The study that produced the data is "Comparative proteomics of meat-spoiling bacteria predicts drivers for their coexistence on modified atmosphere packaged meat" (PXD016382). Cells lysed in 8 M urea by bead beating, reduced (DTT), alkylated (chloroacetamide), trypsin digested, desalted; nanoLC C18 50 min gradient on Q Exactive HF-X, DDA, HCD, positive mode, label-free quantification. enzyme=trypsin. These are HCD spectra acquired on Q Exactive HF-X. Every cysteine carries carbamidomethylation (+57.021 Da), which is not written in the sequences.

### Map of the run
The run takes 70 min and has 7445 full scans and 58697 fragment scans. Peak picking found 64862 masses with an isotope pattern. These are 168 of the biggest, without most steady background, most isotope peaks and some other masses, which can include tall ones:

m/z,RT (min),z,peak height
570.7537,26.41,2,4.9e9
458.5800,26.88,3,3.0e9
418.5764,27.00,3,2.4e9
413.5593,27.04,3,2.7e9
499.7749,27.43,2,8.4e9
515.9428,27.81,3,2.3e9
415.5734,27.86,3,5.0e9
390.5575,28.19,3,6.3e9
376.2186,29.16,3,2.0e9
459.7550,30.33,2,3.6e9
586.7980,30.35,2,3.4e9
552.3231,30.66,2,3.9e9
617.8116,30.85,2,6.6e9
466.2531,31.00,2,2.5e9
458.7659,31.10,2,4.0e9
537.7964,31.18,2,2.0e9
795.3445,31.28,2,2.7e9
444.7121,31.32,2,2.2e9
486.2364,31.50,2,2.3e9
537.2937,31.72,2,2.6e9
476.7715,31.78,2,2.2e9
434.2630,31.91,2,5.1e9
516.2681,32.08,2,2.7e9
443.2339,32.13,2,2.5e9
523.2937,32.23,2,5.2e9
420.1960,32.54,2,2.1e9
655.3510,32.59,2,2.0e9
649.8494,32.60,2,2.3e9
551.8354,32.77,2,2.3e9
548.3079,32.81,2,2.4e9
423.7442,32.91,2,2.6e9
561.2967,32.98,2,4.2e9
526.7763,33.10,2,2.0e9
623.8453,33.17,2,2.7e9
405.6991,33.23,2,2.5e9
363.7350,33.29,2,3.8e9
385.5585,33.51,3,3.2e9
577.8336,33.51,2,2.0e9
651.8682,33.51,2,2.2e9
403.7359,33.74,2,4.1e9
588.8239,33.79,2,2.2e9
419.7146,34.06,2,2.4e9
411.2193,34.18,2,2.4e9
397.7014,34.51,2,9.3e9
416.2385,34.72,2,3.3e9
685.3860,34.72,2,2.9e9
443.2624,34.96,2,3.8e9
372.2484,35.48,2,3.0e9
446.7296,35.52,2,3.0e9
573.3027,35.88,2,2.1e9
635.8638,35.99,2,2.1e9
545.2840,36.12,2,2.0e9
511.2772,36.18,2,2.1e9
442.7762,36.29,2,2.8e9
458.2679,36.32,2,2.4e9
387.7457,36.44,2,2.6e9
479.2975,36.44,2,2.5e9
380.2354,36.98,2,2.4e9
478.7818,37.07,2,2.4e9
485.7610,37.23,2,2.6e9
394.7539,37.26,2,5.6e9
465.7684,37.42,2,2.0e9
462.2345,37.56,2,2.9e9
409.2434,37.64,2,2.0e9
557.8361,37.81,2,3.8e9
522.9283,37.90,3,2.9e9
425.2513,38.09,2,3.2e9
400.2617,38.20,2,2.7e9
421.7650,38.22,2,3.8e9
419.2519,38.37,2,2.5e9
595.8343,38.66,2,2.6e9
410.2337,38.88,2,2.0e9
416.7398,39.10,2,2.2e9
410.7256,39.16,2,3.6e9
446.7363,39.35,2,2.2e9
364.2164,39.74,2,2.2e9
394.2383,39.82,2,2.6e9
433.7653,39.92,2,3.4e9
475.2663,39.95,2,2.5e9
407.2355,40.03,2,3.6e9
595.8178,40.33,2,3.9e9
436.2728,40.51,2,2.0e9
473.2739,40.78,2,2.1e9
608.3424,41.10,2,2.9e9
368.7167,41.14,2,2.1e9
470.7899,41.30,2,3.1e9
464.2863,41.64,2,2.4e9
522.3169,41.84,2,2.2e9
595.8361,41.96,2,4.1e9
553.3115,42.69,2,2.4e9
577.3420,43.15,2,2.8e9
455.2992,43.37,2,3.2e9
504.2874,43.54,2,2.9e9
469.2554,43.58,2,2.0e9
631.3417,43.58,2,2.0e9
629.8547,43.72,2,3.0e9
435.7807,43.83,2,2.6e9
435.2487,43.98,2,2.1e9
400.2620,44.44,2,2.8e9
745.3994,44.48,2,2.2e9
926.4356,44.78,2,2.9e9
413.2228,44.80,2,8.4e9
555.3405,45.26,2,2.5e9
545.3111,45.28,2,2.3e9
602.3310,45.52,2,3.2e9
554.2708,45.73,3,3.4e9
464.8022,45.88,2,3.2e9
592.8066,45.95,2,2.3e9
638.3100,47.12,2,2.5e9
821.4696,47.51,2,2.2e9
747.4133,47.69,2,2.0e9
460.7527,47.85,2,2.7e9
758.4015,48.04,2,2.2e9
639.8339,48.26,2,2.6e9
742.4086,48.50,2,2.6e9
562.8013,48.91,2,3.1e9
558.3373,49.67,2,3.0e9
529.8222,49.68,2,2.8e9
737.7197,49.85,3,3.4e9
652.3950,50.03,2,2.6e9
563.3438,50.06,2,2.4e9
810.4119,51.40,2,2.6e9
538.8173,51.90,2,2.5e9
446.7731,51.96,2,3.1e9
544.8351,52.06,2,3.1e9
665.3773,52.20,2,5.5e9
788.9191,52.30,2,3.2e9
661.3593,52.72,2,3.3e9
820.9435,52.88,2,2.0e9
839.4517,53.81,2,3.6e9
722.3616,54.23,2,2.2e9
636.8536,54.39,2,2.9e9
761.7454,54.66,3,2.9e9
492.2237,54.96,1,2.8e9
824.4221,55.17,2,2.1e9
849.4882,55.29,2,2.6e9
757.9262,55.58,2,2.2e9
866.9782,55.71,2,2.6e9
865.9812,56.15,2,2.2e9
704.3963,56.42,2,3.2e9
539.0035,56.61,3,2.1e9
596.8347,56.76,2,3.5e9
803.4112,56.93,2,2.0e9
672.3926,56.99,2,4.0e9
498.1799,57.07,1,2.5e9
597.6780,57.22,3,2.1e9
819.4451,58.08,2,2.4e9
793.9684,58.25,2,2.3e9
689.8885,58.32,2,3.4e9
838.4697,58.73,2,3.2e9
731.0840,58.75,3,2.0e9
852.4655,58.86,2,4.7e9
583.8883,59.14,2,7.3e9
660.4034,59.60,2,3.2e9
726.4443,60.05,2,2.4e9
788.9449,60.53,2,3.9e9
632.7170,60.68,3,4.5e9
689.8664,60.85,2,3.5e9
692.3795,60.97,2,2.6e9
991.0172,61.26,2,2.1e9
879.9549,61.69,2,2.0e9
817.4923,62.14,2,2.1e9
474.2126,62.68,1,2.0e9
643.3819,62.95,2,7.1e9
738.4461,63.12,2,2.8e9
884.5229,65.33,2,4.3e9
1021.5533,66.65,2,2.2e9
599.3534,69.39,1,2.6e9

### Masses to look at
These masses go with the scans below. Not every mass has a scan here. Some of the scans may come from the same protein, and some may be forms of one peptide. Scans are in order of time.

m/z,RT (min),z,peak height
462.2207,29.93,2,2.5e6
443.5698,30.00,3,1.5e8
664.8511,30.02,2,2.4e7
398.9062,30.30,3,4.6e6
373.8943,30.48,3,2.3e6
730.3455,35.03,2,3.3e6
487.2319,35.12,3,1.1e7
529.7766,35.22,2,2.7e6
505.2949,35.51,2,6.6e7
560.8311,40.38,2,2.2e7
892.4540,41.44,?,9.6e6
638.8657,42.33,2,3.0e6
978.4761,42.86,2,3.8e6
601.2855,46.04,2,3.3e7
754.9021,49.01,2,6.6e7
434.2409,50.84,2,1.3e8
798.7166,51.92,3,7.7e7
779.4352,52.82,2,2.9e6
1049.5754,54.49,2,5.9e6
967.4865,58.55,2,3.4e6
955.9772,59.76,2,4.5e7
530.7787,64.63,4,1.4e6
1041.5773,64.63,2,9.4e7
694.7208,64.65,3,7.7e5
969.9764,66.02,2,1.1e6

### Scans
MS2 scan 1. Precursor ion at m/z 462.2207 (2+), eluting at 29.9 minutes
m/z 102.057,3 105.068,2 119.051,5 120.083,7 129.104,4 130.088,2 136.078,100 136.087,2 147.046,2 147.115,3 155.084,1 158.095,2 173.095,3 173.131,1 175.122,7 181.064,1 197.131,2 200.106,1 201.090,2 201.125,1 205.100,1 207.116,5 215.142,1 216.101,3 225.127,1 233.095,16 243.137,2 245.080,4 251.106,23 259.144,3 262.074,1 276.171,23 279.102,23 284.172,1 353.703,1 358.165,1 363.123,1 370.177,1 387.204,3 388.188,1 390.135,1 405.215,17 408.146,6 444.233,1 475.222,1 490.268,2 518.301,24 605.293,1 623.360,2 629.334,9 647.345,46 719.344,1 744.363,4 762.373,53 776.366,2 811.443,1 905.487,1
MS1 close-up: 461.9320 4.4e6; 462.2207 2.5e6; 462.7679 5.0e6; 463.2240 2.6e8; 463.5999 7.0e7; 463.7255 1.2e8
What it could be:
1. FGNN[Deamidated]SIDR [likely, 80%]
2. FGN[Deamidated]NSIDR [long shot, 5%]
Positional isomers that this scan does not fully resolve.
Source protein: Ring-cleaving dioxygenase (CNY62_07685, A0A291BYJ5)
Assigned peaks (best match): [(175.122, "y(1)"), (490.268, "y(4)"), (605.293, "y(5)"), (719.344, "y(6)"), (776.366, "y(7)"), (205.100, "b(2)"), (158.095, "y(1)-NH3"), (120.083, "immonium F")]

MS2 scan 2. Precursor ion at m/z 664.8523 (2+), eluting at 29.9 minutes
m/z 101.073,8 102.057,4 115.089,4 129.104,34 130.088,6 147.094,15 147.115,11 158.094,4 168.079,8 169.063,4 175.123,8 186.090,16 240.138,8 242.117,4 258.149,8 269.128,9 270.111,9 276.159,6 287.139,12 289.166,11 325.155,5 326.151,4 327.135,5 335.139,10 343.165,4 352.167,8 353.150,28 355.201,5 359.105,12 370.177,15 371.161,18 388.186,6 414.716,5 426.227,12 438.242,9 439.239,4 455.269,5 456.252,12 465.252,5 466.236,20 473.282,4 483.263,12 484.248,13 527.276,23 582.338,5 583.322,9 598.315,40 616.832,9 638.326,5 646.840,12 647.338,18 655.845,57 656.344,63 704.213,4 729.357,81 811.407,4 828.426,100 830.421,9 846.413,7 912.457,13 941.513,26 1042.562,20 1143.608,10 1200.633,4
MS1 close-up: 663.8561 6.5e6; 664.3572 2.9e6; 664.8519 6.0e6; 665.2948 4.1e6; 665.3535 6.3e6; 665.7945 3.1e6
What it could be:
1. QGTTIVMATHNR [near certain, 99%]
Source protein: Cell division ATP-binding protein FtsE (ftsE, A0A1D2LB10)
Assigned peaks: [(175.123, "y(1)"), (289.166, "y(2)"), (426.227, "y(3)"), (527.276, "y(4)"), (598.315, "y(5)"), (729.357, "y(6)"), (828.426, "y(7)"), (414.716, "y(7)²⁺"), (941.513, "y(8)"), (1042.562, "y(9)"), (1143.608, "y(10)"), (1200.633, "y(11)"), (186.090, "b(2)"), (287.139, "b(3)"), (388.186, "b(4)"), (811.407, "y(7)-NH3"), (168.079, "b(2)-H2O"), (169.063, "b(2)-NH3"), (269.128, "b(3)-H2O"), (270.111, "b(3)-NH3"), (370.177, "b(4)-H2O"), (371.161, "b(4)-NH3"), (483.263, "b(5)-H2O"), (484.248, "b(5)-NH3"), (582.338, "b(6)-H2O"), (583.322, "b(6)-NH3"), (101.073, "a(1)"), (158.094, "a(2)"), (655.845, "precursor-H2O²⁺"), (656.344, "precursor-H2O²⁺ iso1")]

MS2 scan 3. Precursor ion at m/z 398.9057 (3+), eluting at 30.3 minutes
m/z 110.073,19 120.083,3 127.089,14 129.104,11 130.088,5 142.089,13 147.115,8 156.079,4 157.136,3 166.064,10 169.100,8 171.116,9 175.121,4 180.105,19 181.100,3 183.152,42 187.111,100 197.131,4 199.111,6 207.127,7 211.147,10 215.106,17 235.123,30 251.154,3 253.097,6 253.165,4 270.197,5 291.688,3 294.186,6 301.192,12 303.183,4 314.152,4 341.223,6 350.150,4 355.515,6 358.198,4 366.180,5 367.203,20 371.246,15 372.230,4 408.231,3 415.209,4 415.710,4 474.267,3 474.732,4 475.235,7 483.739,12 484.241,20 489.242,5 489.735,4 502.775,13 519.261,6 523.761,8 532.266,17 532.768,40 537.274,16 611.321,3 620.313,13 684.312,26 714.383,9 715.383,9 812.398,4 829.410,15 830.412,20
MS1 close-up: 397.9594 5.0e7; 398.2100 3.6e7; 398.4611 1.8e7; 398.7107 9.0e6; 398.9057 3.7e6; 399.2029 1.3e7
What it could be:
1. GKQIEGPLAPGK [very likely, 90%]
Source protein: Orotate phosphoribosyltransferase (pyrE, A0A1D2LXV8)
Assigned peaks: [(147.115, "y(1)"), (301.192, "y(3)"), (372.230, "y(4)"), (291.688, "y(6)²⁺"), (130.088, "y(1)-NH3"), (187.111, "y(2)-NH3"), (169.100, "b(2)-NH3")]

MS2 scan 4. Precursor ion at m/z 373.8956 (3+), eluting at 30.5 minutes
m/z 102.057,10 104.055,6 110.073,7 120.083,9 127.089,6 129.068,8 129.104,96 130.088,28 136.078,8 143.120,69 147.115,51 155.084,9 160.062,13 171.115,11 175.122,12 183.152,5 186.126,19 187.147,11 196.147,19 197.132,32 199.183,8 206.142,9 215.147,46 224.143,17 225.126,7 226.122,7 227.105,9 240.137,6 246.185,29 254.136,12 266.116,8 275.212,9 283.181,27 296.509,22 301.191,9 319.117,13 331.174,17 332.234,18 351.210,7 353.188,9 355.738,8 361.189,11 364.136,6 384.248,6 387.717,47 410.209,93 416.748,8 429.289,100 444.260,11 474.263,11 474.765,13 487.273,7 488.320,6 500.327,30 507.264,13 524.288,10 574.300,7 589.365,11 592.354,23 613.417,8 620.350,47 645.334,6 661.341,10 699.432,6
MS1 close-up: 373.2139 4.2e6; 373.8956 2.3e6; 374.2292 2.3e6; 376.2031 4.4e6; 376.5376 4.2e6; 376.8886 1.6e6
What it could be:
1. QIE[Dehydrated]GPLAPGKK [very likely, 90%]
Source protein: Orotate phosphoribosyltransferase (pyrE, A0A1D2LXV8)
Assigned peaks: [(147.115, "y(1)"), (275.212, "y(2)"), (332.234, "y(3)"), (429.289, "y(4)"), (215.147, "y(4)²⁺"), (500.327, "y(5)"), (613.417, "y(6)"), (355.738, "y(7)²⁺"), (384.248, "y(8)²⁺"), (353.188, "b(3)"), (410.209, "b(4)"), (507.264, "b(5)"), (620.350, "b(6)"), (129.104, "y(1)-H2O"), (130.088, "y(1)-NH3"), (224.143, "b(2)-H2O"), (225.126, "b(2)-NH3"), (592.354, "a(6)"), (127.089, "internal-GP-CO"), (155.084, "internal-GP"), (186.126, "internal-GK"), (226.122, "internal-APG"), (266.116, "internal-E[Dehydrated]GP"), (283.181, "internal-PGK")]

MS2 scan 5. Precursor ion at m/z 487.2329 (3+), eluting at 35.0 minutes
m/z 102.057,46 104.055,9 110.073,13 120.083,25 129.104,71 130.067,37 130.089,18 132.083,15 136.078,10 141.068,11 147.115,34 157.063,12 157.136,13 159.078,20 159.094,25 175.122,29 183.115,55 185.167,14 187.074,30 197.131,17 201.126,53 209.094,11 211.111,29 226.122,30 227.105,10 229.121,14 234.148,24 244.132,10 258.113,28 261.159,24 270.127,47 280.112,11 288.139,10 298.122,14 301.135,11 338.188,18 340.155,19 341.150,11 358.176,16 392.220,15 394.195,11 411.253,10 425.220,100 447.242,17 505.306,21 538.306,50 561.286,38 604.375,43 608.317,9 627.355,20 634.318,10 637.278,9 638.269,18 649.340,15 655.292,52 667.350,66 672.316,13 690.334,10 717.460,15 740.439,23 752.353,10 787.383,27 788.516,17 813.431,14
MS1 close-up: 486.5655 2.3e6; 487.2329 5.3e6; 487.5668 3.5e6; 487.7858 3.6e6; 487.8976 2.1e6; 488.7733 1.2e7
What it could be:
1. EWNKDPENWNK [near certain, 99%]
Source protein: Orotate phosphoribosyltransferase (pyrE, A0A1D2LXV8)
Assigned peaks: [(147.115, "y(1)"), (261.159, "y(2)"), (447.242, "y(3)"), (561.286, "y(4)"), (690.334, "y(5)"), (787.383, "y(6)"), (394.195, "y(6)²⁺"), (129.104, "y(1)-H2O"), (130.089, "y(1)-NH3"), (244.132, "y(2)-NH3"), (672.316, "y(5)-H2O"), (298.122, "b(2)-H2O"), (655.292, "b(5)-H2O"), (752.353, "b(6)-H2O"), (102.057, "a(1)"), (288.139, "a(2)"), (341.150, "internal-PEN"), (358.176, "internal-NKD"), (159.094, "immonium W")]

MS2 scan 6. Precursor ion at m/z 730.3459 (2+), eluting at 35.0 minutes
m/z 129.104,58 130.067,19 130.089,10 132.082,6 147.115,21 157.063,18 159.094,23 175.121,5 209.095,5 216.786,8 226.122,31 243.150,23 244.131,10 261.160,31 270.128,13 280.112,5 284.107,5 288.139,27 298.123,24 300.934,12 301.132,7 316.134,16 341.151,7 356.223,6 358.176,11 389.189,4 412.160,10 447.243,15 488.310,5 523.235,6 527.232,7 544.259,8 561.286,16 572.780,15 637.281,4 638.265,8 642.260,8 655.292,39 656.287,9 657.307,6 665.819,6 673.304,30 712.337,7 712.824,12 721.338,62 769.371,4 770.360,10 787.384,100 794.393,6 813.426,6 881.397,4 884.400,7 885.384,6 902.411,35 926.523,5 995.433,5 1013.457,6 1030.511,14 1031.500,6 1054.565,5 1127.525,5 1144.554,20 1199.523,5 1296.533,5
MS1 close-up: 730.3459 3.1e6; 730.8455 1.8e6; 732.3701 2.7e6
The same neutral mass as scan 5, at another charge and at about the same time. Recurring here: scan 5's y(1), y(2), y(3), y(4) and y(6).
What it could be:
1. EWNKDPENWNK [near certain, 99%]
Source protein: Orotate phosphoribosyltransferase (pyrE, A0A1D2LXV8)
Assigned peaks: [(147.115, "y(1)"), (261.160, "y(2)"), (447.243, "y(3)"), (561.286, "y(4)"), (787.384, "y(6)"), (902.411, "y(7)"), (1030.511, "y(8)"), (1144.554, "y(9)"), (572.780, "y(9)²⁺"), (665.819, "y(10)²⁺"), (316.134, "b(2)"), (673.304, "b(5)"), (770.360, "b(6)"), (1199.523, "b(9)"), (129.104, "y(1)-H2O"), (130.089, "y(1)-NH3"), (243.150, "y(2)-H2O"), (244.131, "y(2)-NH3"), (544.259, "y(4)-NH3"), (769.371, "y(6)-H2O"), (884.400, "y(7)-H2O"), (885.384, "y(7)-NH3"), (1127.525, "y(9)-NH3"), (657.307, "y(10)-NH3²⁺"), (298.123, "b(2)-H2O"), (655.292, "b(5)-H2O"), (881.397, "b(7)-H2O"), (995.433, "b(8)-H2O"), (288.139, "a(2)"), (721.338, "precursor-H2O²⁺"), (301.132, "internal-WN"), (341.151, "internal-PEN"), (358.176, "internal-NKD"), (527.232, "internal-PENW"), (159.094, "immonium W")]

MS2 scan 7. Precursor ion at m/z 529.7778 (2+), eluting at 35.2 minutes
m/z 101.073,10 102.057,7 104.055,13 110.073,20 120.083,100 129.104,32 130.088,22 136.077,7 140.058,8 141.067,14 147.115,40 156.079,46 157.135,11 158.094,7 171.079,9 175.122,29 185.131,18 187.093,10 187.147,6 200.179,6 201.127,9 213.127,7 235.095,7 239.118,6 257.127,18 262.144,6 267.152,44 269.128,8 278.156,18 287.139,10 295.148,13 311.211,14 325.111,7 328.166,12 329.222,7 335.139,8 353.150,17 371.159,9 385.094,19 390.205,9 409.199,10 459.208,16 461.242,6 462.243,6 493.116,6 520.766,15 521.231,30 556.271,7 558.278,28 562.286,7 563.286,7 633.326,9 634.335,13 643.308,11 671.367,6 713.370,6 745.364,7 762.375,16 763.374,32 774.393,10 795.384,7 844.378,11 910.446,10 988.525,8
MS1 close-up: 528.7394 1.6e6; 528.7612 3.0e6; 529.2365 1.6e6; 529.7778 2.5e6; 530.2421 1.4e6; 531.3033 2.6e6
Compared with scan 2, the neutral mass is about 270.15 Da lighter. The peaks in common include that scan's b(3). Shifted by that mass: scan 2's y(3) to 156.079 (y(1) here), y(4) to 257.127 (y(2) here), y(5) to 328.166 (y(3) here), y(6) to 459.208 (y(4) here), y(7) to 558.278 (y(5) here).
What it could be:
1. QGTTIVMATH [near certain, 99%]
Source protein: Cell division ATP-binding protein FtsE (ftsE, A0A1D2LB10)
Assigned peaks: [(156.079, "y(1)"), (257.127, "y(2)"), (328.166, "y(3)"), (459.208, "y(4)"), (558.278, "y(5)"), (671.367, "y(6)"), (287.139, "b(3)"), (239.118, "y(2)-H2O"), (269.128, "b(3)-H2O"), (371.159, "b(4)-NH3"), (713.370, "b(7)-H2O"), (101.073, "a(1)"), (158.094, "a(2)"), (520.766, "precursor-H2O²⁺"), (104.055, "immonium M"), (110.073, "immonium H")]

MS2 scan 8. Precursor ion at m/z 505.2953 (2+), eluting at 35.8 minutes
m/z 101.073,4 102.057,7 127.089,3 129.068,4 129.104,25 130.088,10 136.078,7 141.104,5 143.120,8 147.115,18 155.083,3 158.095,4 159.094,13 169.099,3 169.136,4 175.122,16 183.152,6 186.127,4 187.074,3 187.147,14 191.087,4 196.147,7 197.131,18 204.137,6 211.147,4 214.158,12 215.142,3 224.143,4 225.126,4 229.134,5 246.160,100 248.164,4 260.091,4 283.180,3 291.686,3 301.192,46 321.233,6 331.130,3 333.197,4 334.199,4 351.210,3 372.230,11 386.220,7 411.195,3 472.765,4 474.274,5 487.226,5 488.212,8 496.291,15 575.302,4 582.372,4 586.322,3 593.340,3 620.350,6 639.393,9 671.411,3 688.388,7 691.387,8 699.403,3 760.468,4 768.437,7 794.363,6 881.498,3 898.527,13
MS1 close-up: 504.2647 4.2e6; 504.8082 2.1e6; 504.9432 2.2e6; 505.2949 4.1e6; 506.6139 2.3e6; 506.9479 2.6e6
Against scan 3, this peptide measures about 185.12 Da lighter. Recurring here: that scan's y(1), y(3), y(4) and y(6)²⁺.
What it could be:
1. QIEGPLAPGK [near certain, 99%]
Source protein: Orotate phosphoribosyltransferase (pyrE, A0A1D2LXV8)
Assigned peaks: [(147.115, "y(1)"), (204.137, "y(2)"), (301.192, "y(3)"), (372.230, "y(4)"), (582.372, "y(6)"), (291.686, "y(6)²⁺"), (639.393, "y(7)"), (768.437, "y(8)"), (129.104, "y(1)-H2O"), (130.088, "y(1)-NH3"), (186.127, "y(2)-H2O"), (283.180, "y(3)-H2O"), (224.143, "b(2)-H2O"), (225.126, "b(2)-NH3"), (411.195, "b(4)-NH3"), (620.350, "b(6)-H2O"), (691.387, "b(7)-H2O"), (101.073, "a(1)"), (214.158, "a(2)"), (496.291, "precursor-H2O²⁺"), (102.057, "immonium E")]

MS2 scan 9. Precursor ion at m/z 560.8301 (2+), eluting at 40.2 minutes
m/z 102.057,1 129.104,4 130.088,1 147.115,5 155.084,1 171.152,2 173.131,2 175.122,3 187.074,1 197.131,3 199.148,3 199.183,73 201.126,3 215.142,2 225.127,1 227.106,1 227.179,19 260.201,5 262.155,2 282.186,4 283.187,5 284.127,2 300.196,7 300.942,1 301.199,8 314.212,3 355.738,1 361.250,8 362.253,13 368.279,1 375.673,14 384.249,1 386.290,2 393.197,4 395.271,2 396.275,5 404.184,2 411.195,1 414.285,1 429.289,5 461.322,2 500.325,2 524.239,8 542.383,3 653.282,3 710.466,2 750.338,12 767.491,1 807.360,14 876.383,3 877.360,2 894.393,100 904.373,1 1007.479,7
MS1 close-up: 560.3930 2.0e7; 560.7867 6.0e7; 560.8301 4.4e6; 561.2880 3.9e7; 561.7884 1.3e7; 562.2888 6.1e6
Compared with scan 4, the neutral mass is about 0.98 Da heavier. Shared peaks include that scan's y(1), y(4), y(5), y(7)²⁺ and y(8)²⁺. Moved by the same mass: scan 4's b(4) to 411.195.
What it could be:
1. [Gln->pyro-Glu]-QIEGPLAPGKK [very likely, 90%]
Source protein: Orotate phosphoribosyltransferase (pyrE, A0A1D2LXV8)
Assigned peaks: [(147.115, "y(1)"), (429.289, "y(4)"), (500.325, "y(5)"), (710.466, "y(7)"), (355.738, "y(7)²⁺"), (767.491, "y(8)"), (384.249, "y(8)²⁺"), (225.127, "b(2)"), (411.195, "b(4)"), (129.104, "y(1)-H2O"), (130.088, "y(1)-NH3"), (197.131, "a(2)"), (102.057, "immonium E")]
Likely interfering peptide: IISGPEMMSR [z=2] - y(1) 175.122, b(2) 227.179, y(2) 262.155, b(3) 314.212, y(3) 393.197, y(4) 524.239, y(5) 653.282, y(6) 750.338, y(7) 807.360, y(8) 894.393, y(9) 1007.479

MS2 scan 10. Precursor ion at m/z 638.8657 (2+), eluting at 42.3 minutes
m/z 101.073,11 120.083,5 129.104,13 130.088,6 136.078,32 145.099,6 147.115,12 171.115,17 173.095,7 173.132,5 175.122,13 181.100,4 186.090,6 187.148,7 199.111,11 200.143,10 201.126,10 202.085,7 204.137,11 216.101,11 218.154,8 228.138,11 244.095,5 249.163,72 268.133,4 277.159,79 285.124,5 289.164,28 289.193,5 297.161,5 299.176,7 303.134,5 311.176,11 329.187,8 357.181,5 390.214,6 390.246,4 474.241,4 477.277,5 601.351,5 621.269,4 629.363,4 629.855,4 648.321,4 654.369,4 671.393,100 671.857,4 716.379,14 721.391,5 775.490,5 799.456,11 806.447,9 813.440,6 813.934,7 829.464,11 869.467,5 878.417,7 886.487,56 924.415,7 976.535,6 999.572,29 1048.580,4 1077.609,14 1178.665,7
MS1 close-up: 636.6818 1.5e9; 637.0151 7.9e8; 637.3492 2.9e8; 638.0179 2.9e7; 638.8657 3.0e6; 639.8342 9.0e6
What it could be:
1. LYISQPALSQR isolated at M+1 [likely, 80%]
Assigned peaks: [(175.122, "y(1)"), (390.214, "y(3)"), (671.393, "y(6)"), (799.456, "y(7)"), (886.487, "y(8)"), (999.572, "y(9)"), (277.159, "b(2)"), (390.246, "b(3)"), (477.277, "b(4)"), (654.369, "y(6)-NH3"), (869.467, "y(8)-NH3"), (249.163, "a(2)"), (629.363, "precursor-H2O²⁺"), (629.855, "precursor-NH3²⁺"), (173.132, "internal-IS-CO"), (201.126, "internal-IS"), (216.101, "internal-SQ"), (297.161, "internal-QPA"), (311.176, "internal-ISQ-H2O"), (329.187, "internal-ISQ"), (101.073, "immonium Q"), (136.078, "immonium Y")]

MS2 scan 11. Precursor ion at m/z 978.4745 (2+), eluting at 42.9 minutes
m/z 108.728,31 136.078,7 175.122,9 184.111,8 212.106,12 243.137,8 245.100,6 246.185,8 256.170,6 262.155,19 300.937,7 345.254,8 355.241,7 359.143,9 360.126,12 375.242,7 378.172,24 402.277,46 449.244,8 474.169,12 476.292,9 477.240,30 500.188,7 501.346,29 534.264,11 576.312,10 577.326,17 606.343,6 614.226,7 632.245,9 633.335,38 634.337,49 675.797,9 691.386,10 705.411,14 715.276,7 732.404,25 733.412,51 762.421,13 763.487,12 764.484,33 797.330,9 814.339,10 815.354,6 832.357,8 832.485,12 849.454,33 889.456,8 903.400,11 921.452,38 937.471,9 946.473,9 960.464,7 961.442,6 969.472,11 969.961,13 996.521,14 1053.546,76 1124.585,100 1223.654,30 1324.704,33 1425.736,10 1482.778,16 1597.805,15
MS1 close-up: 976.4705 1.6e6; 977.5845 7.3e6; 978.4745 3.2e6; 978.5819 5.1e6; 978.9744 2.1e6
What it could be:
1. NPM[Oxidation]DGTTVAGFSANTTISR [near certain, 99%]
Source protein: Polyisoprenoid-binding protein (BTBSAS_160019, A0A1D2LJM3)
Assigned peaks: [(175.122, "y(1)"), (262.155, "y(2)"), (375.242, "y(3)"), (476.292, "y(4)"), (691.386, "y(6)"), (762.421, "y(7)"), (849.454, "y(8)"), (996.521, "y(9)"), (1053.546, "y(10)"), (1124.585, "y(11)"), (1223.654, "y(12)"), (1324.704, "y(13)"), (1482.778, "y(15)"), (1597.805, "y(16)"), (921.452, "y(18)²⁺"), (212.106, "b(2)"), (359.143, "b(3)"), (474.169, "b(4)"), (632.245, "b(6)"), (832.357, "b(8)"), (903.400, "b(9)"), (889.456, "y(18)-CH4SO²⁺"), (614.226, "b(6)-H2O"), (715.276, "b(7)-H2O"), (184.111, "a(2)"), (946.473, "precursor-CH4SO²⁺"), (969.472, "precursor-H2O²⁺"), (969.961, "precursor-NH3²⁺"), (245.100, "internal-PM[Oxidation]"), (360.126, "internal-PM[Oxidation]D")]

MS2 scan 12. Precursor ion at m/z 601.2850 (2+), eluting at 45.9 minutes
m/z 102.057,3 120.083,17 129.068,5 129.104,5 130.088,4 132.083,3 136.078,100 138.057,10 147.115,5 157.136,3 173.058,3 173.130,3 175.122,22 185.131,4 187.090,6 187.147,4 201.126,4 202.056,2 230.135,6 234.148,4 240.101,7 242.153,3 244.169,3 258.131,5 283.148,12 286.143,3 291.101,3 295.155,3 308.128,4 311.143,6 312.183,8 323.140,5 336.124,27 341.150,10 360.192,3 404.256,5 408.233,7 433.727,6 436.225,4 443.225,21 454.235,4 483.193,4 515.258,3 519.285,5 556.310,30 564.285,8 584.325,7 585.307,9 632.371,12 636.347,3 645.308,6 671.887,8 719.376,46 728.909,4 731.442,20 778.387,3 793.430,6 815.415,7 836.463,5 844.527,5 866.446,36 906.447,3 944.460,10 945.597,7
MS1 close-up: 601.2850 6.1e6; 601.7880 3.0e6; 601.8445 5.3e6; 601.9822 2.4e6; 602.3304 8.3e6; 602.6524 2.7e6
What it could be:
1. DGYFYIMHR [near certain, 99%]
Source protein: GMP reductase (guaC, A0A1D2KGK5)
Assigned peaks: [(175.122, "y(1)"), (312.183, "y(2)"), (443.225, "y(3)"), (556.310, "y(4)"), (719.376, "y(5)"), (360.192, "y(5)²⁺"), (866.446, "y(6)"), (433.727, "y(6)²⁺"), (515.258, "y(7)²⁺"), (173.058, "b(2)"), (336.124, "b(3)"), (483.193, "b(4)"), (295.155, "y(2)-NH3"), (308.128, "a(3)"), (283.148, "internal-YF-CO"), (311.143, "internal-YF"), (120.083, "immonium F"), (136.078, "immonium Y")]

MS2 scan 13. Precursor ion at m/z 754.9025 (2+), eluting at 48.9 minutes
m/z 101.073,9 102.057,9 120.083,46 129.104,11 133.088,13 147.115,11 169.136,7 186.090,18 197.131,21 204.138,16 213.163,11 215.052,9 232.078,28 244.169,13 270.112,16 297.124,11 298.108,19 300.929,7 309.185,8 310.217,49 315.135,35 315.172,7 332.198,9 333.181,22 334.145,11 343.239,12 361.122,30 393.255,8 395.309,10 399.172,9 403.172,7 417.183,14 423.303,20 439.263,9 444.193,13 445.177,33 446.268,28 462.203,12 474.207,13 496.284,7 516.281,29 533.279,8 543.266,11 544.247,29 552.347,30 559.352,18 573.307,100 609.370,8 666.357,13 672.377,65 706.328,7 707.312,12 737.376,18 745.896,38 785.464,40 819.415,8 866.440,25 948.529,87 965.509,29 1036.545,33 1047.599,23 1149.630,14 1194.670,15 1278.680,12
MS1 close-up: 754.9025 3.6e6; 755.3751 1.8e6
What it could be:
1. QGEFVYIVGPSGAGK [near certain, 99%]
Source protein: Cell division ATP-binding protein FtsE (ftsE, A0A1D2LB10)
Assigned peaks: [(147.115, "y(1)"), (204.138, "y(2)"), (332.198, "y(4)"), (516.281, "y(6)"), (573.307, "y(7)"), (672.377, "y(8)"), (785.464, "y(9)"), (948.529, "y(10)"), (1047.599, "y(11)"), (1194.670, "y(12)"), (186.090, "b(2)"), (315.135, "b(3)"), (462.203, "b(4)"), (129.104, "y(1)-H2O"), (315.172, "y(4)-NH3"), (297.124, "b(3)-H2O"), (298.108, "b(3)-NH3"), (444.193, "b(4)-H2O"), (445.177, "b(4)-NH3"), (543.266, "b(5)-H2O"), (544.247, "b(5)-NH3"), (706.328, "b(6)-H2O"), (707.312, "b(6)-NH3"), (819.415, "b(7)-H2O"), (101.073, "a(1)"), (745.896, "precursor-H2O²⁺"), (213.163, "internal-IV"), (334.145, "internal-GEF"), (102.057, "immonium E"), (120.083, "immonium F")]
Likely interfering peptide: ACELAVEAGTDFVK [z=2] - b(2) 232.078, b(3) 361.122, y(3) 393.255, b(4) 474.207, y(6) 666.357, y(8) 866.440, y(9) 965.509, y(10) 1036.545, y(11) 1149.630, y(12) 1278.680

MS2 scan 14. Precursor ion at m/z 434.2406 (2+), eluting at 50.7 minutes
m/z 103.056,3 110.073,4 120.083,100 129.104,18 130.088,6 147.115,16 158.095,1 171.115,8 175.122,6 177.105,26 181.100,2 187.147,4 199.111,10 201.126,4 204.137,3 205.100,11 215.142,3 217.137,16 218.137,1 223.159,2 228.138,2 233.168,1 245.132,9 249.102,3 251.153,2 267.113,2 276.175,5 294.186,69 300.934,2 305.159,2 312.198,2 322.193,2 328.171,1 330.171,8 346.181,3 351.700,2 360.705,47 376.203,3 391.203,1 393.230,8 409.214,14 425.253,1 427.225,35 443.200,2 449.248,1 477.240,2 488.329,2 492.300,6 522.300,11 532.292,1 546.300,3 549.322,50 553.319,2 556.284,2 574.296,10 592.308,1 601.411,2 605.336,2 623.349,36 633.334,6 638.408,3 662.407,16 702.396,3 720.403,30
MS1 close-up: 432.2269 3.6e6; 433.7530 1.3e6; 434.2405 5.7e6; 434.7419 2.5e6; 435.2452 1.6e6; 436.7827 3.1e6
What it could be:
1. FPTIDFK [near certain, 99%]
Source protein: Polyisoprenoid-binding protein (BTBSAS_160019, A0A1D2LJM3)
Assigned peaks: [(147.115, "y(1)"), (294.186, "y(2)"), (409.214, "y(3)"), (522.300, "y(4)"), (623.349, "y(5)"), (720.403, "y(6)"), (360.705, "y(6)²⁺"), (245.132, "b(2)"), (346.181, "b(3)"), (574.296, "b(5)"), (129.104, "y(1)-H2O"), (130.088, "y(1)-NH3"), (276.175, "y(2)-H2O"), (391.203, "y(3)-H2O"), (605.336, "y(5)-H2O"), (702.396, "y(6)-H2O"), (351.700, "y(6)-H2O²⁺"), (328.171, "b(3)-H2O"), (556.284, "b(5)-H2O"), (217.137, "a(2)"), (546.300, "a(5)"), (171.115, "internal-PT-CO"), (181.100, "internal-PT-H2O"), (187.147, "internal-TI-CO"), (199.111, "internal-PT"), (215.142, "internal-TI"), (312.198, "internal-PTI"), (330.171, "internal-TID"), (427.225, "internal-PTID"), (477.240, "internal-TIDF"), (120.083, "immonium F")]

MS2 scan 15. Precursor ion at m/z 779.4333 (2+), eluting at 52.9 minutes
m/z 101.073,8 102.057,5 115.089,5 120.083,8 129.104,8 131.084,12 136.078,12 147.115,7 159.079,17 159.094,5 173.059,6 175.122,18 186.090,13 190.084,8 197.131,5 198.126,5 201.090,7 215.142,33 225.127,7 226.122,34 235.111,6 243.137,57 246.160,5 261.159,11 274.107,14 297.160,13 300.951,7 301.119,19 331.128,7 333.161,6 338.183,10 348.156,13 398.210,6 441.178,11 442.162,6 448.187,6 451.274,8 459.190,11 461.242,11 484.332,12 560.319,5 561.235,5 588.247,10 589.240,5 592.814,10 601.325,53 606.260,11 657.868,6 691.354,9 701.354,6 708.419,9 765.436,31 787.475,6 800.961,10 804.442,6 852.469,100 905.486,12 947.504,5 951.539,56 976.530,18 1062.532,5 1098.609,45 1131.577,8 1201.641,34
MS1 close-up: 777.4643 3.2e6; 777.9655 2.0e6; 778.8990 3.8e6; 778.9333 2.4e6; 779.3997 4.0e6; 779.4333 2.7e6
What it could be:
1. ELLPQATIMVAENK isolated at M+1 [near certain, 99%]
Source protein: GNAT family N-acetyltransferase (CNY62_00385, A0A1D2LYJ5)
Assigned peaks: [(147.115, "y(1)"), (261.159, "y(2)"), (461.242, "y(4)"), (691.354, "y(6)"), (804.442, "y(7)"), (905.486, "y(8)"), (976.530, "y(9)"), (1201.641, "y(11)"), (601.325, "y(11)²⁺"), (657.868, "y(12)²⁺"), (243.137, "b(2)"), (129.104, "y(1)-H2O"), (592.814, "y(11)-NH3²⁺"), (225.127, "b(2)-H2O"), (102.057, "a(1)"), (215.142, "a(2)"), (297.160, "internal-PQA"), (398.210, "internal-PQAT"), (101.073, "immonium Q")]

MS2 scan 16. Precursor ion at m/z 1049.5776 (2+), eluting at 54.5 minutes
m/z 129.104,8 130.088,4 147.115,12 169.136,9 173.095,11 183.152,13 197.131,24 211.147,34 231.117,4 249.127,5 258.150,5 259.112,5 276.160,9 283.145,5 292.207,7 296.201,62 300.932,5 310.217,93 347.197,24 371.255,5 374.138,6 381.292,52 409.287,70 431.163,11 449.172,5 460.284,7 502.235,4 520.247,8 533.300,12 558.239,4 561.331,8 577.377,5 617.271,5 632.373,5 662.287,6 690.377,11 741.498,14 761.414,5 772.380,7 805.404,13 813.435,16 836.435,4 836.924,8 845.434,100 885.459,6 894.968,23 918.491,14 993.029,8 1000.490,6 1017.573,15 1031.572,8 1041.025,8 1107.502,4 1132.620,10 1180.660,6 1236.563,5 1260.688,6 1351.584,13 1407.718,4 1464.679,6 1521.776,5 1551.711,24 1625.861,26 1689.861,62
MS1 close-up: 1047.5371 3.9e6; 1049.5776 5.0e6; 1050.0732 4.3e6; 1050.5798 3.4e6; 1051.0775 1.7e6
What it could be:
1. LPVVPANM[Oxidation]QTIIDETIAEK [near certain, 99%]
Source protein: GMP reductase (guaC, A0A1D2KGK5)
Assigned peaks: [(147.115, "y(1)"), (276.160, "y(2)"), (347.197, "y(3)"), (460.284, "y(4)"), (561.331, "y(5)"), (690.377, "y(6)"), (805.404, "y(7)"), (918.491, "y(8)"), (1031.572, "y(9)"), (1132.620, "y(10)"), (1260.688, "y(11)"), (1407.718, "y(12)"), (1521.776, "y(13)"), (1689.861, "y(15)"), (845.434, "y(15)²⁺"), (894.968, "y(16)²⁺"), (993.029, "y(18)²⁺"), (211.147, "b(2)"), (310.217, "b(3)"), (409.287, "b(4)"), (577.377, "b(6)"), (1180.660, "b(11)"), (129.104, "y(1)-H2O"), (130.088, "y(1)-NH3"), (258.150, "y(2)-H2O"), (1625.861, "y(15)-CH4SO"), (813.435, "y(15)-CH4SO²⁺"), (836.435, "y(15)-H2O²⁺"), (836.924, "y(15)-NH3²⁺"), (292.207, "b(3)-H2O"), (183.152, "a(2)"), (381.292, "a(4)"), (1017.573, "precursor-CH4SO²⁺"), (169.136, "internal-PV-CO"), (197.131, "internal-PV"), (283.145, "internal-PAN"), (296.201, "internal-PVV"), (558.239, "internal-PANM[Oxidation]Q")]

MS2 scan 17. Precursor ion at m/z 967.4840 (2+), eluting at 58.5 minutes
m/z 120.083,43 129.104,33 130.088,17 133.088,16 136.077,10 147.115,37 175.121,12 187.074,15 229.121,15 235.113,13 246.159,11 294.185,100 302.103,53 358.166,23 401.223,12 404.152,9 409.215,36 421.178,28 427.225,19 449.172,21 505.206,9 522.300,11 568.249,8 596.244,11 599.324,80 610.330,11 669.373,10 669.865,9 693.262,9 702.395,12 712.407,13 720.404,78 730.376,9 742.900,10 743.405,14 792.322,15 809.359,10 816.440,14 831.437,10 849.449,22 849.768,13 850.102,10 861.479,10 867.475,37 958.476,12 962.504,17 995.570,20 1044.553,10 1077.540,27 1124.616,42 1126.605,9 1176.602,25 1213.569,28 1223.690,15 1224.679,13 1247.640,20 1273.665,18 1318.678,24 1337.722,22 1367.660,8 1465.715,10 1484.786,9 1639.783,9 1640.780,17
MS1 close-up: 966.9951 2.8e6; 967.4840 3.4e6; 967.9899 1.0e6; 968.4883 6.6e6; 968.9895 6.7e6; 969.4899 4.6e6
What it could be:
1. GEDFFNVEKFPTIDFK isolated at M+1 [near certain, 99%]
Source protein: Polyisoprenoid-binding protein (BTBSAS_160019, A0A1D2LJM3)
Assigned peaks: [(147.115, "y(1)"), (294.185, "y(2)"), (409.215, "y(3)"), (522.300, "y(4)"), (720.404, "y(6)"), (867.475, "y(7)"), (995.570, "y(8)"), (1124.616, "y(9)"), (1223.690, "y(10)"), (1337.722, "y(11)"), (669.373, "y(11)²⁺"), (1484.786, "y(12)"), (742.900, "y(12)²⁺"), (816.440, "y(13)²⁺"), (187.074, "b(2)"), (302.103, "b(3)"), (449.172, "b(4)"), (596.244, "b(5)"), (809.359, "b(7)"), (1213.569, "b(10)"), (1639.783, "b(14)"), (129.104, "y(1)-H2O"), (130.088, "y(1)-NH3"), (702.395, "y(6)-H2O"), (693.262, "b(6)-NH3"), (421.178, "a(4)"), (568.249, "a(5)"), (958.476, "precursor-NH3²⁺"), (229.121, "internal-VE"), (427.225, "internal-PTID"), (120.083, "immonium F"), (743.405, "y(12)²⁺ iso1"), (1640.780, "b(14) iso1")]

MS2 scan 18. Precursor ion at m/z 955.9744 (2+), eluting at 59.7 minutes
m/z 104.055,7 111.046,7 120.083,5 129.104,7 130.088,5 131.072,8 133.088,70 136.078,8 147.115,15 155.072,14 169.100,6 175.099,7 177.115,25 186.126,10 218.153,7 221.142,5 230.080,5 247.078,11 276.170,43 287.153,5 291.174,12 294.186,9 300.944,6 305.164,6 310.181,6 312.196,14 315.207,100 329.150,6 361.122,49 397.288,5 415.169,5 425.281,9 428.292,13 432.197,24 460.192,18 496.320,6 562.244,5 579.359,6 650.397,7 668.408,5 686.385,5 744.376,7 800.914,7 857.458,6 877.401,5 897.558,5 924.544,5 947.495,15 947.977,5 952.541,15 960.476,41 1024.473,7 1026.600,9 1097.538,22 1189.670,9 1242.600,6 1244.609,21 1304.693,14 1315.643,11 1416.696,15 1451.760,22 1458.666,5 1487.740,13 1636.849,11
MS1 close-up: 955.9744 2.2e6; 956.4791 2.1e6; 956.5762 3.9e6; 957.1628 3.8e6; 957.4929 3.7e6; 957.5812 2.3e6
What it could be:
1. MDNVFDYEDIQLIPAK [near certain, 99%]
Source protein: GMP reductase (guaC, A0A1D2KGK5)
Assigned peaks: [(147.115, "y(1)"), (218.153, "y(2)"), (315.207, "y(3)"), (428.292, "y(4)"), (897.558, "y(8)"), (1026.600, "y(9)"), (1189.670, "y(10)"), (1304.693, "y(11)"), (1451.760, "y(12)"), (247.078, "b(2)"), (361.122, "b(3)"), (460.192, "b(4)"), (129.104, "y(1)-H2O"), (130.088, "y(1)-NH3"), (432.197, "a(4)"), (329.150, "internal-DNV"), (104.055, "immonium M"), (120.083, "immonium F"), (136.078, "immonium Y")]

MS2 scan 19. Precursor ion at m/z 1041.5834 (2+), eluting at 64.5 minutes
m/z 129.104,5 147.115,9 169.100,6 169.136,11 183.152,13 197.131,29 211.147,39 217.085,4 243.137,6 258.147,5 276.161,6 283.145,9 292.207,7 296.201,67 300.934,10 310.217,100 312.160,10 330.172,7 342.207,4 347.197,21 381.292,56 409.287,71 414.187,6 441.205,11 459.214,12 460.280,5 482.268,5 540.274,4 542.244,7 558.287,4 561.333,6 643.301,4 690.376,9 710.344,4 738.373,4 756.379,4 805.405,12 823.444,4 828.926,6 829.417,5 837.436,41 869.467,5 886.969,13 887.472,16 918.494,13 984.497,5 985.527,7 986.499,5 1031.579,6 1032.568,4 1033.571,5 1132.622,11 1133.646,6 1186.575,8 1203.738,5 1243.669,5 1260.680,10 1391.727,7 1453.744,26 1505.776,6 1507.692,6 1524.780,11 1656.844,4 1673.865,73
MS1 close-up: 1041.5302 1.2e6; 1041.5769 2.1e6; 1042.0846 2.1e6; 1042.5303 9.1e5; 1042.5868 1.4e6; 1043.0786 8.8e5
Compared with scan 16, this peptide measures about 15.99 Da lighter. Shared peaks include that scan's y(4), y(5), y(6), y(7), y(8), y(9), y(10) and y(11). Shifted by that mass, divided by the ion's charge: scan 16's y(12) to 1391.727, y(13) to 1505.776, y(15) to 1673.865, y(15)²⁺ to 837.436, y(16)²⁺ to 886.969.
What it could be:
1. LPVVPANMQTIIDETIAEK [very likely, 90%]
Source protein: GMP reductase (guaC, A0A1D2KGK5)
Assigned peaks: [(147.115, "y(1)"), (276.161, "y(2)"), (347.197, "y(3)"), (460.280, "y(4)"), (561.333, "y(5)"), (690.376, "y(6)"), (805.405, "y(7)"), (918.494, "y(8)"), (1031.579, "y(9)"), (1132.622, "y(10)"), (1260.680, "y(11)"), (1391.727, "y(12)"), (1505.776, "y(13)"), (1673.865, "y(15)"), (837.436, "y(15)²⁺"), (886.969, "y(16)²⁺"), (211.147, "b(2)"), (310.217, "b(3)"), (409.287, "b(4)"), (129.104, "y(1)-H2O"), (258.147, "y(2)-H2O"), (330.172, "y(3)-NH3"), (1243.669, "y(11)-NH3"), (1656.844, "y(15)-NH3"), (828.926, "y(15)-NH3²⁺"), (292.207, "b(3)-H2O"), (1033.571, "b(10)-H2O"), (183.152, "a(2)"), (381.292, "a(4)"), (1032.568, "precursor-H2O²⁺"), (169.100, "internal-PA"), (169.136, "internal-PV-CO"), (197.131, "internal-PV"), (283.145, "internal-PAN"), (296.201, "internal-PVV"), (342.207, "internal-IID"), (414.187, "internal-PANM"), (542.244, "internal-PANMQ"), (887.472, "y(16)²⁺ iso1")]
Likely interfering peptide: ESLEVAPAVAEYLTFDAEK [z=2] - b(2) 217.085, b(4) 459.214, b(5) 558.287, y(6) 710.344, y(8) 986.499, y(10) 1186.575, y(13) 1453.744, y(14) 1524.780

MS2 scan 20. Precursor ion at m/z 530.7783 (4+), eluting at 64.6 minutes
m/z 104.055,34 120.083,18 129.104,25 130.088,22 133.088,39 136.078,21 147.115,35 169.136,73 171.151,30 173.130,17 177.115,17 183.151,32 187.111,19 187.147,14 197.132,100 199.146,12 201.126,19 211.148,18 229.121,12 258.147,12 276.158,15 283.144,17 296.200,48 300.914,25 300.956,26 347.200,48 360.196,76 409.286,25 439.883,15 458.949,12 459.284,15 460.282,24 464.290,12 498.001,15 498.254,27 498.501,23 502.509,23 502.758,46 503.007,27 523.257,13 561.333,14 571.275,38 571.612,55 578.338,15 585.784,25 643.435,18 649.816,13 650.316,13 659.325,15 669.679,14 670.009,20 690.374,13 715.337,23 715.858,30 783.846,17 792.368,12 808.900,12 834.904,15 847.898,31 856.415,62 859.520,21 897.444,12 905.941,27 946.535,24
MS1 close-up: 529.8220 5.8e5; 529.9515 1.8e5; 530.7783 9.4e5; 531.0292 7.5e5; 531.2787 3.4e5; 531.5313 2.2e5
Compared with scan 19, the neutral mass is about 37.93 Da heavier. Shared peaks include scan 19's b(2), b(4), y(1), y(2), y(3), y(4), y(5) and y(6). Moved by the same mass, divided by the ion's charge: that scan's y(15)²⁺ to 856.415, y(16)²⁺ to 905.941.
What it could be:
1. LPVVPANMQTIIDETIAEK + a calcium ion in place of two protons (+37.947 Da) (site open) [very likely, 90%]
Source protein: GMP reductase (guaC, A0A1D2KGK5)
Assigned peaks: [(147.115, "y(1)"), (276.158, "y(2)"), (347.200, "y(3)"), (460.282, "y(4)"), (561.333, "y(5)"), (690.374, "y(6)"), (585.784, "y(10)²⁺"), (649.816, "y(11)²⁺"), (715.337, "y(12)²⁺"), (856.415, "y(15)²⁺"), (905.941, "y(16)²⁺"), (502.509, "y(18)⁴⁺"), (211.148, "b(2)"), (409.286, "b(4)"), (129.104, "y(1)-H2O"), (130.088, "y(1)-NH3"), (258.147, "y(2)-H2O"), (847.898, "y(15)-NH3²⁺"), (897.444, "y(16)-NH3²⁺"), (183.151, "a(2)"), (283.144, "internal-PAN"), (296.200, "internal-PVV"), (464.290, "internal-PVVPA"), (578.338, "internal-PVVPAN"), (104.055, "immonium M"), (502.758, "y(18)⁴⁺ iso1"), (503.007, "y(18)⁴⁺ iso2"), (650.316, "y(11)²⁺ iso1")]

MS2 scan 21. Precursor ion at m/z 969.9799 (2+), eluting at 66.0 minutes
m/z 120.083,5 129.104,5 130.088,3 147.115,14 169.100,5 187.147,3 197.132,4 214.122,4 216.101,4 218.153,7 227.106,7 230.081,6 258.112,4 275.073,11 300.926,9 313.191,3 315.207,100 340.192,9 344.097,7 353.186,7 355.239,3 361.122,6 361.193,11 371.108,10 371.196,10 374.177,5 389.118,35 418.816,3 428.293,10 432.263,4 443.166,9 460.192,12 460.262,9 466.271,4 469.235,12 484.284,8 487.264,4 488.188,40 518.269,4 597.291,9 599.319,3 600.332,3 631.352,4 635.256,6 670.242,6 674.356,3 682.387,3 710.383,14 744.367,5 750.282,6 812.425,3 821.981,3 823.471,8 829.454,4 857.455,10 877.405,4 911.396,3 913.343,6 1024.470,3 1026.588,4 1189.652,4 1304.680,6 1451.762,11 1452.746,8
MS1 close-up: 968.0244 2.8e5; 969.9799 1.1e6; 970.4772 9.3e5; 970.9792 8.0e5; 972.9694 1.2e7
Compared with scan 18, the neutral mass is about 28.01 Da heavier. Recurring here: scan 18's y(1), y(2), y(3), y(4), y(9), y(10), y(11) and y(12).
What it could be:
1. [Formyl]-MDNVFDYEDIQLIPAK [very likely, 90%]
Source protein: GMP reductase (guaC, A0A1D2KGK5)
Assigned peaks: [(147.115, "y(1)"), (218.153, "y(2)"), (315.207, "y(3)"), (428.293, "y(4)"), (1026.588, "y(9)"), (1189.652, "y(10)"), (1304.680, "y(11)"), (1451.762, "y(12)"), (275.073, "b(2)"), (389.118, "b(3)"), (488.188, "b(4)"), (635.256, "b(5)"), (750.282, "b(6)"), (913.343, "b(7)"), (129.104, "y(1)-H2O"), (130.088, "y(1)-NH3"), (371.108, "b(3)-H2O"), (361.122, "a(3)"), (460.192, "a(4)"), (169.100, "internal-PA"), (214.122, "internal-NV"), (230.081, "internal-DN"), (355.239, "internal-IQL"), (361.193, "internal-NVF"), (120.083, "immonium F")]

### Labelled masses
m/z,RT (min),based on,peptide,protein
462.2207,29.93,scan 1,FGNN[Deamidated]SIDR (site uncertain),Ring-cleaving dioxygenase (A0A291BYJ5)
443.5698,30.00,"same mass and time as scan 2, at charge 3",QGTTIVMATHNR,ftsE
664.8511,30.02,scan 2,QGTTIVMATHNR,ftsE
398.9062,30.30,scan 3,GKQIEGPLAPGK,pyrE
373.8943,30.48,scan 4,QIE[Dehydrated]GPLAPGKK,pyrE
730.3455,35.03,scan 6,EWNKDPENWNK,pyrE
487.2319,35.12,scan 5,EWNKDPENWNK,pyrE
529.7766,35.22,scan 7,QGTTIVMATH,ftsE
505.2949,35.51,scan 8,QIEGPLAPGK,pyrE
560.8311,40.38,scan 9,[Gln->pyro-Glu]-QIEGPLAPGKK,pyrE
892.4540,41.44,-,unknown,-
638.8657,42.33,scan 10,LYISQPALSQR isolated at M+1 (uncertain),-
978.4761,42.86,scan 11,NPM[Oxidation]DGTTVAGFSANTTISR,Polyisoprenoid-binding protein (A0A1D2LJM3)
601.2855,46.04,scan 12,DGYFYIMHR,guaC
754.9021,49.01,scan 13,QGEFVYIVGPSGAGK,ftsE
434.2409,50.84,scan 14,FPTIDFK,Polyisoprenoid-binding protein (A0A1D2LJM3)
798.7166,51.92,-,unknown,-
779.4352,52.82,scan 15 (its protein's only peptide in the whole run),ELLPQATIMVAENK isolated at M+1,GNAT family N-acetyltransferase (A0A1D2LYJ5) (rests on one peptide)
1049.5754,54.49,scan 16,LPVVPANM[Oxidation]QTIIDETIAEK,guaC
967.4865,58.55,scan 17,GEDFFNVEKFPTIDFK isolated at M+1,Polyisoprenoid-binding protein (A0A1D2LJM3)
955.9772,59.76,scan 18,MDNVFDYEDIQLIPAK,guaC
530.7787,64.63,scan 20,"LPVVPANMQTIIDETIAEK and a calcium ion in place of two protons (+37.947 Da), position not fixed by the fragments",guaC
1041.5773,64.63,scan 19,LPVVPANMQTIIDETIAEK,guaC
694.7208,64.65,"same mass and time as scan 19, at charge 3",LPVVPANMQTIIDETIAEK,guaC
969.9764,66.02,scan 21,[Formyl]-MDNVFDYEDIQLIPAK,guaC

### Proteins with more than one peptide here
- Scans 2, 7 and 13: 3 peptides of Cell division ATP-binding protein FtsE (ftsE, A0A1D2LB10). These scans cover residues 27-41 and 186-197 of its 228 residues.
- Scans 3, 4, 5, 6, 8 and 9: 4 peptides of Orotate phosphoribosyltransferase (pyrE, A0A1D2LXV8). These scans cover residues 105-117 and 199-209 of its 209 residues.
- Scans 11, 14 and 17: 3 peptides of Polyisoprenoid-binding protein (BTBSAS_160019, A0A1D2LJM3). These scans cover residues 72-87 and 126-144 of its 178 residues.
- Scans 12, 16, 18, 19, 20 and 21: 3 peptides of GMP reductase (guaC, A0A1D2KGK5). These scans cover residues 1-16, 38-56 and 60-68 of its 324 residues.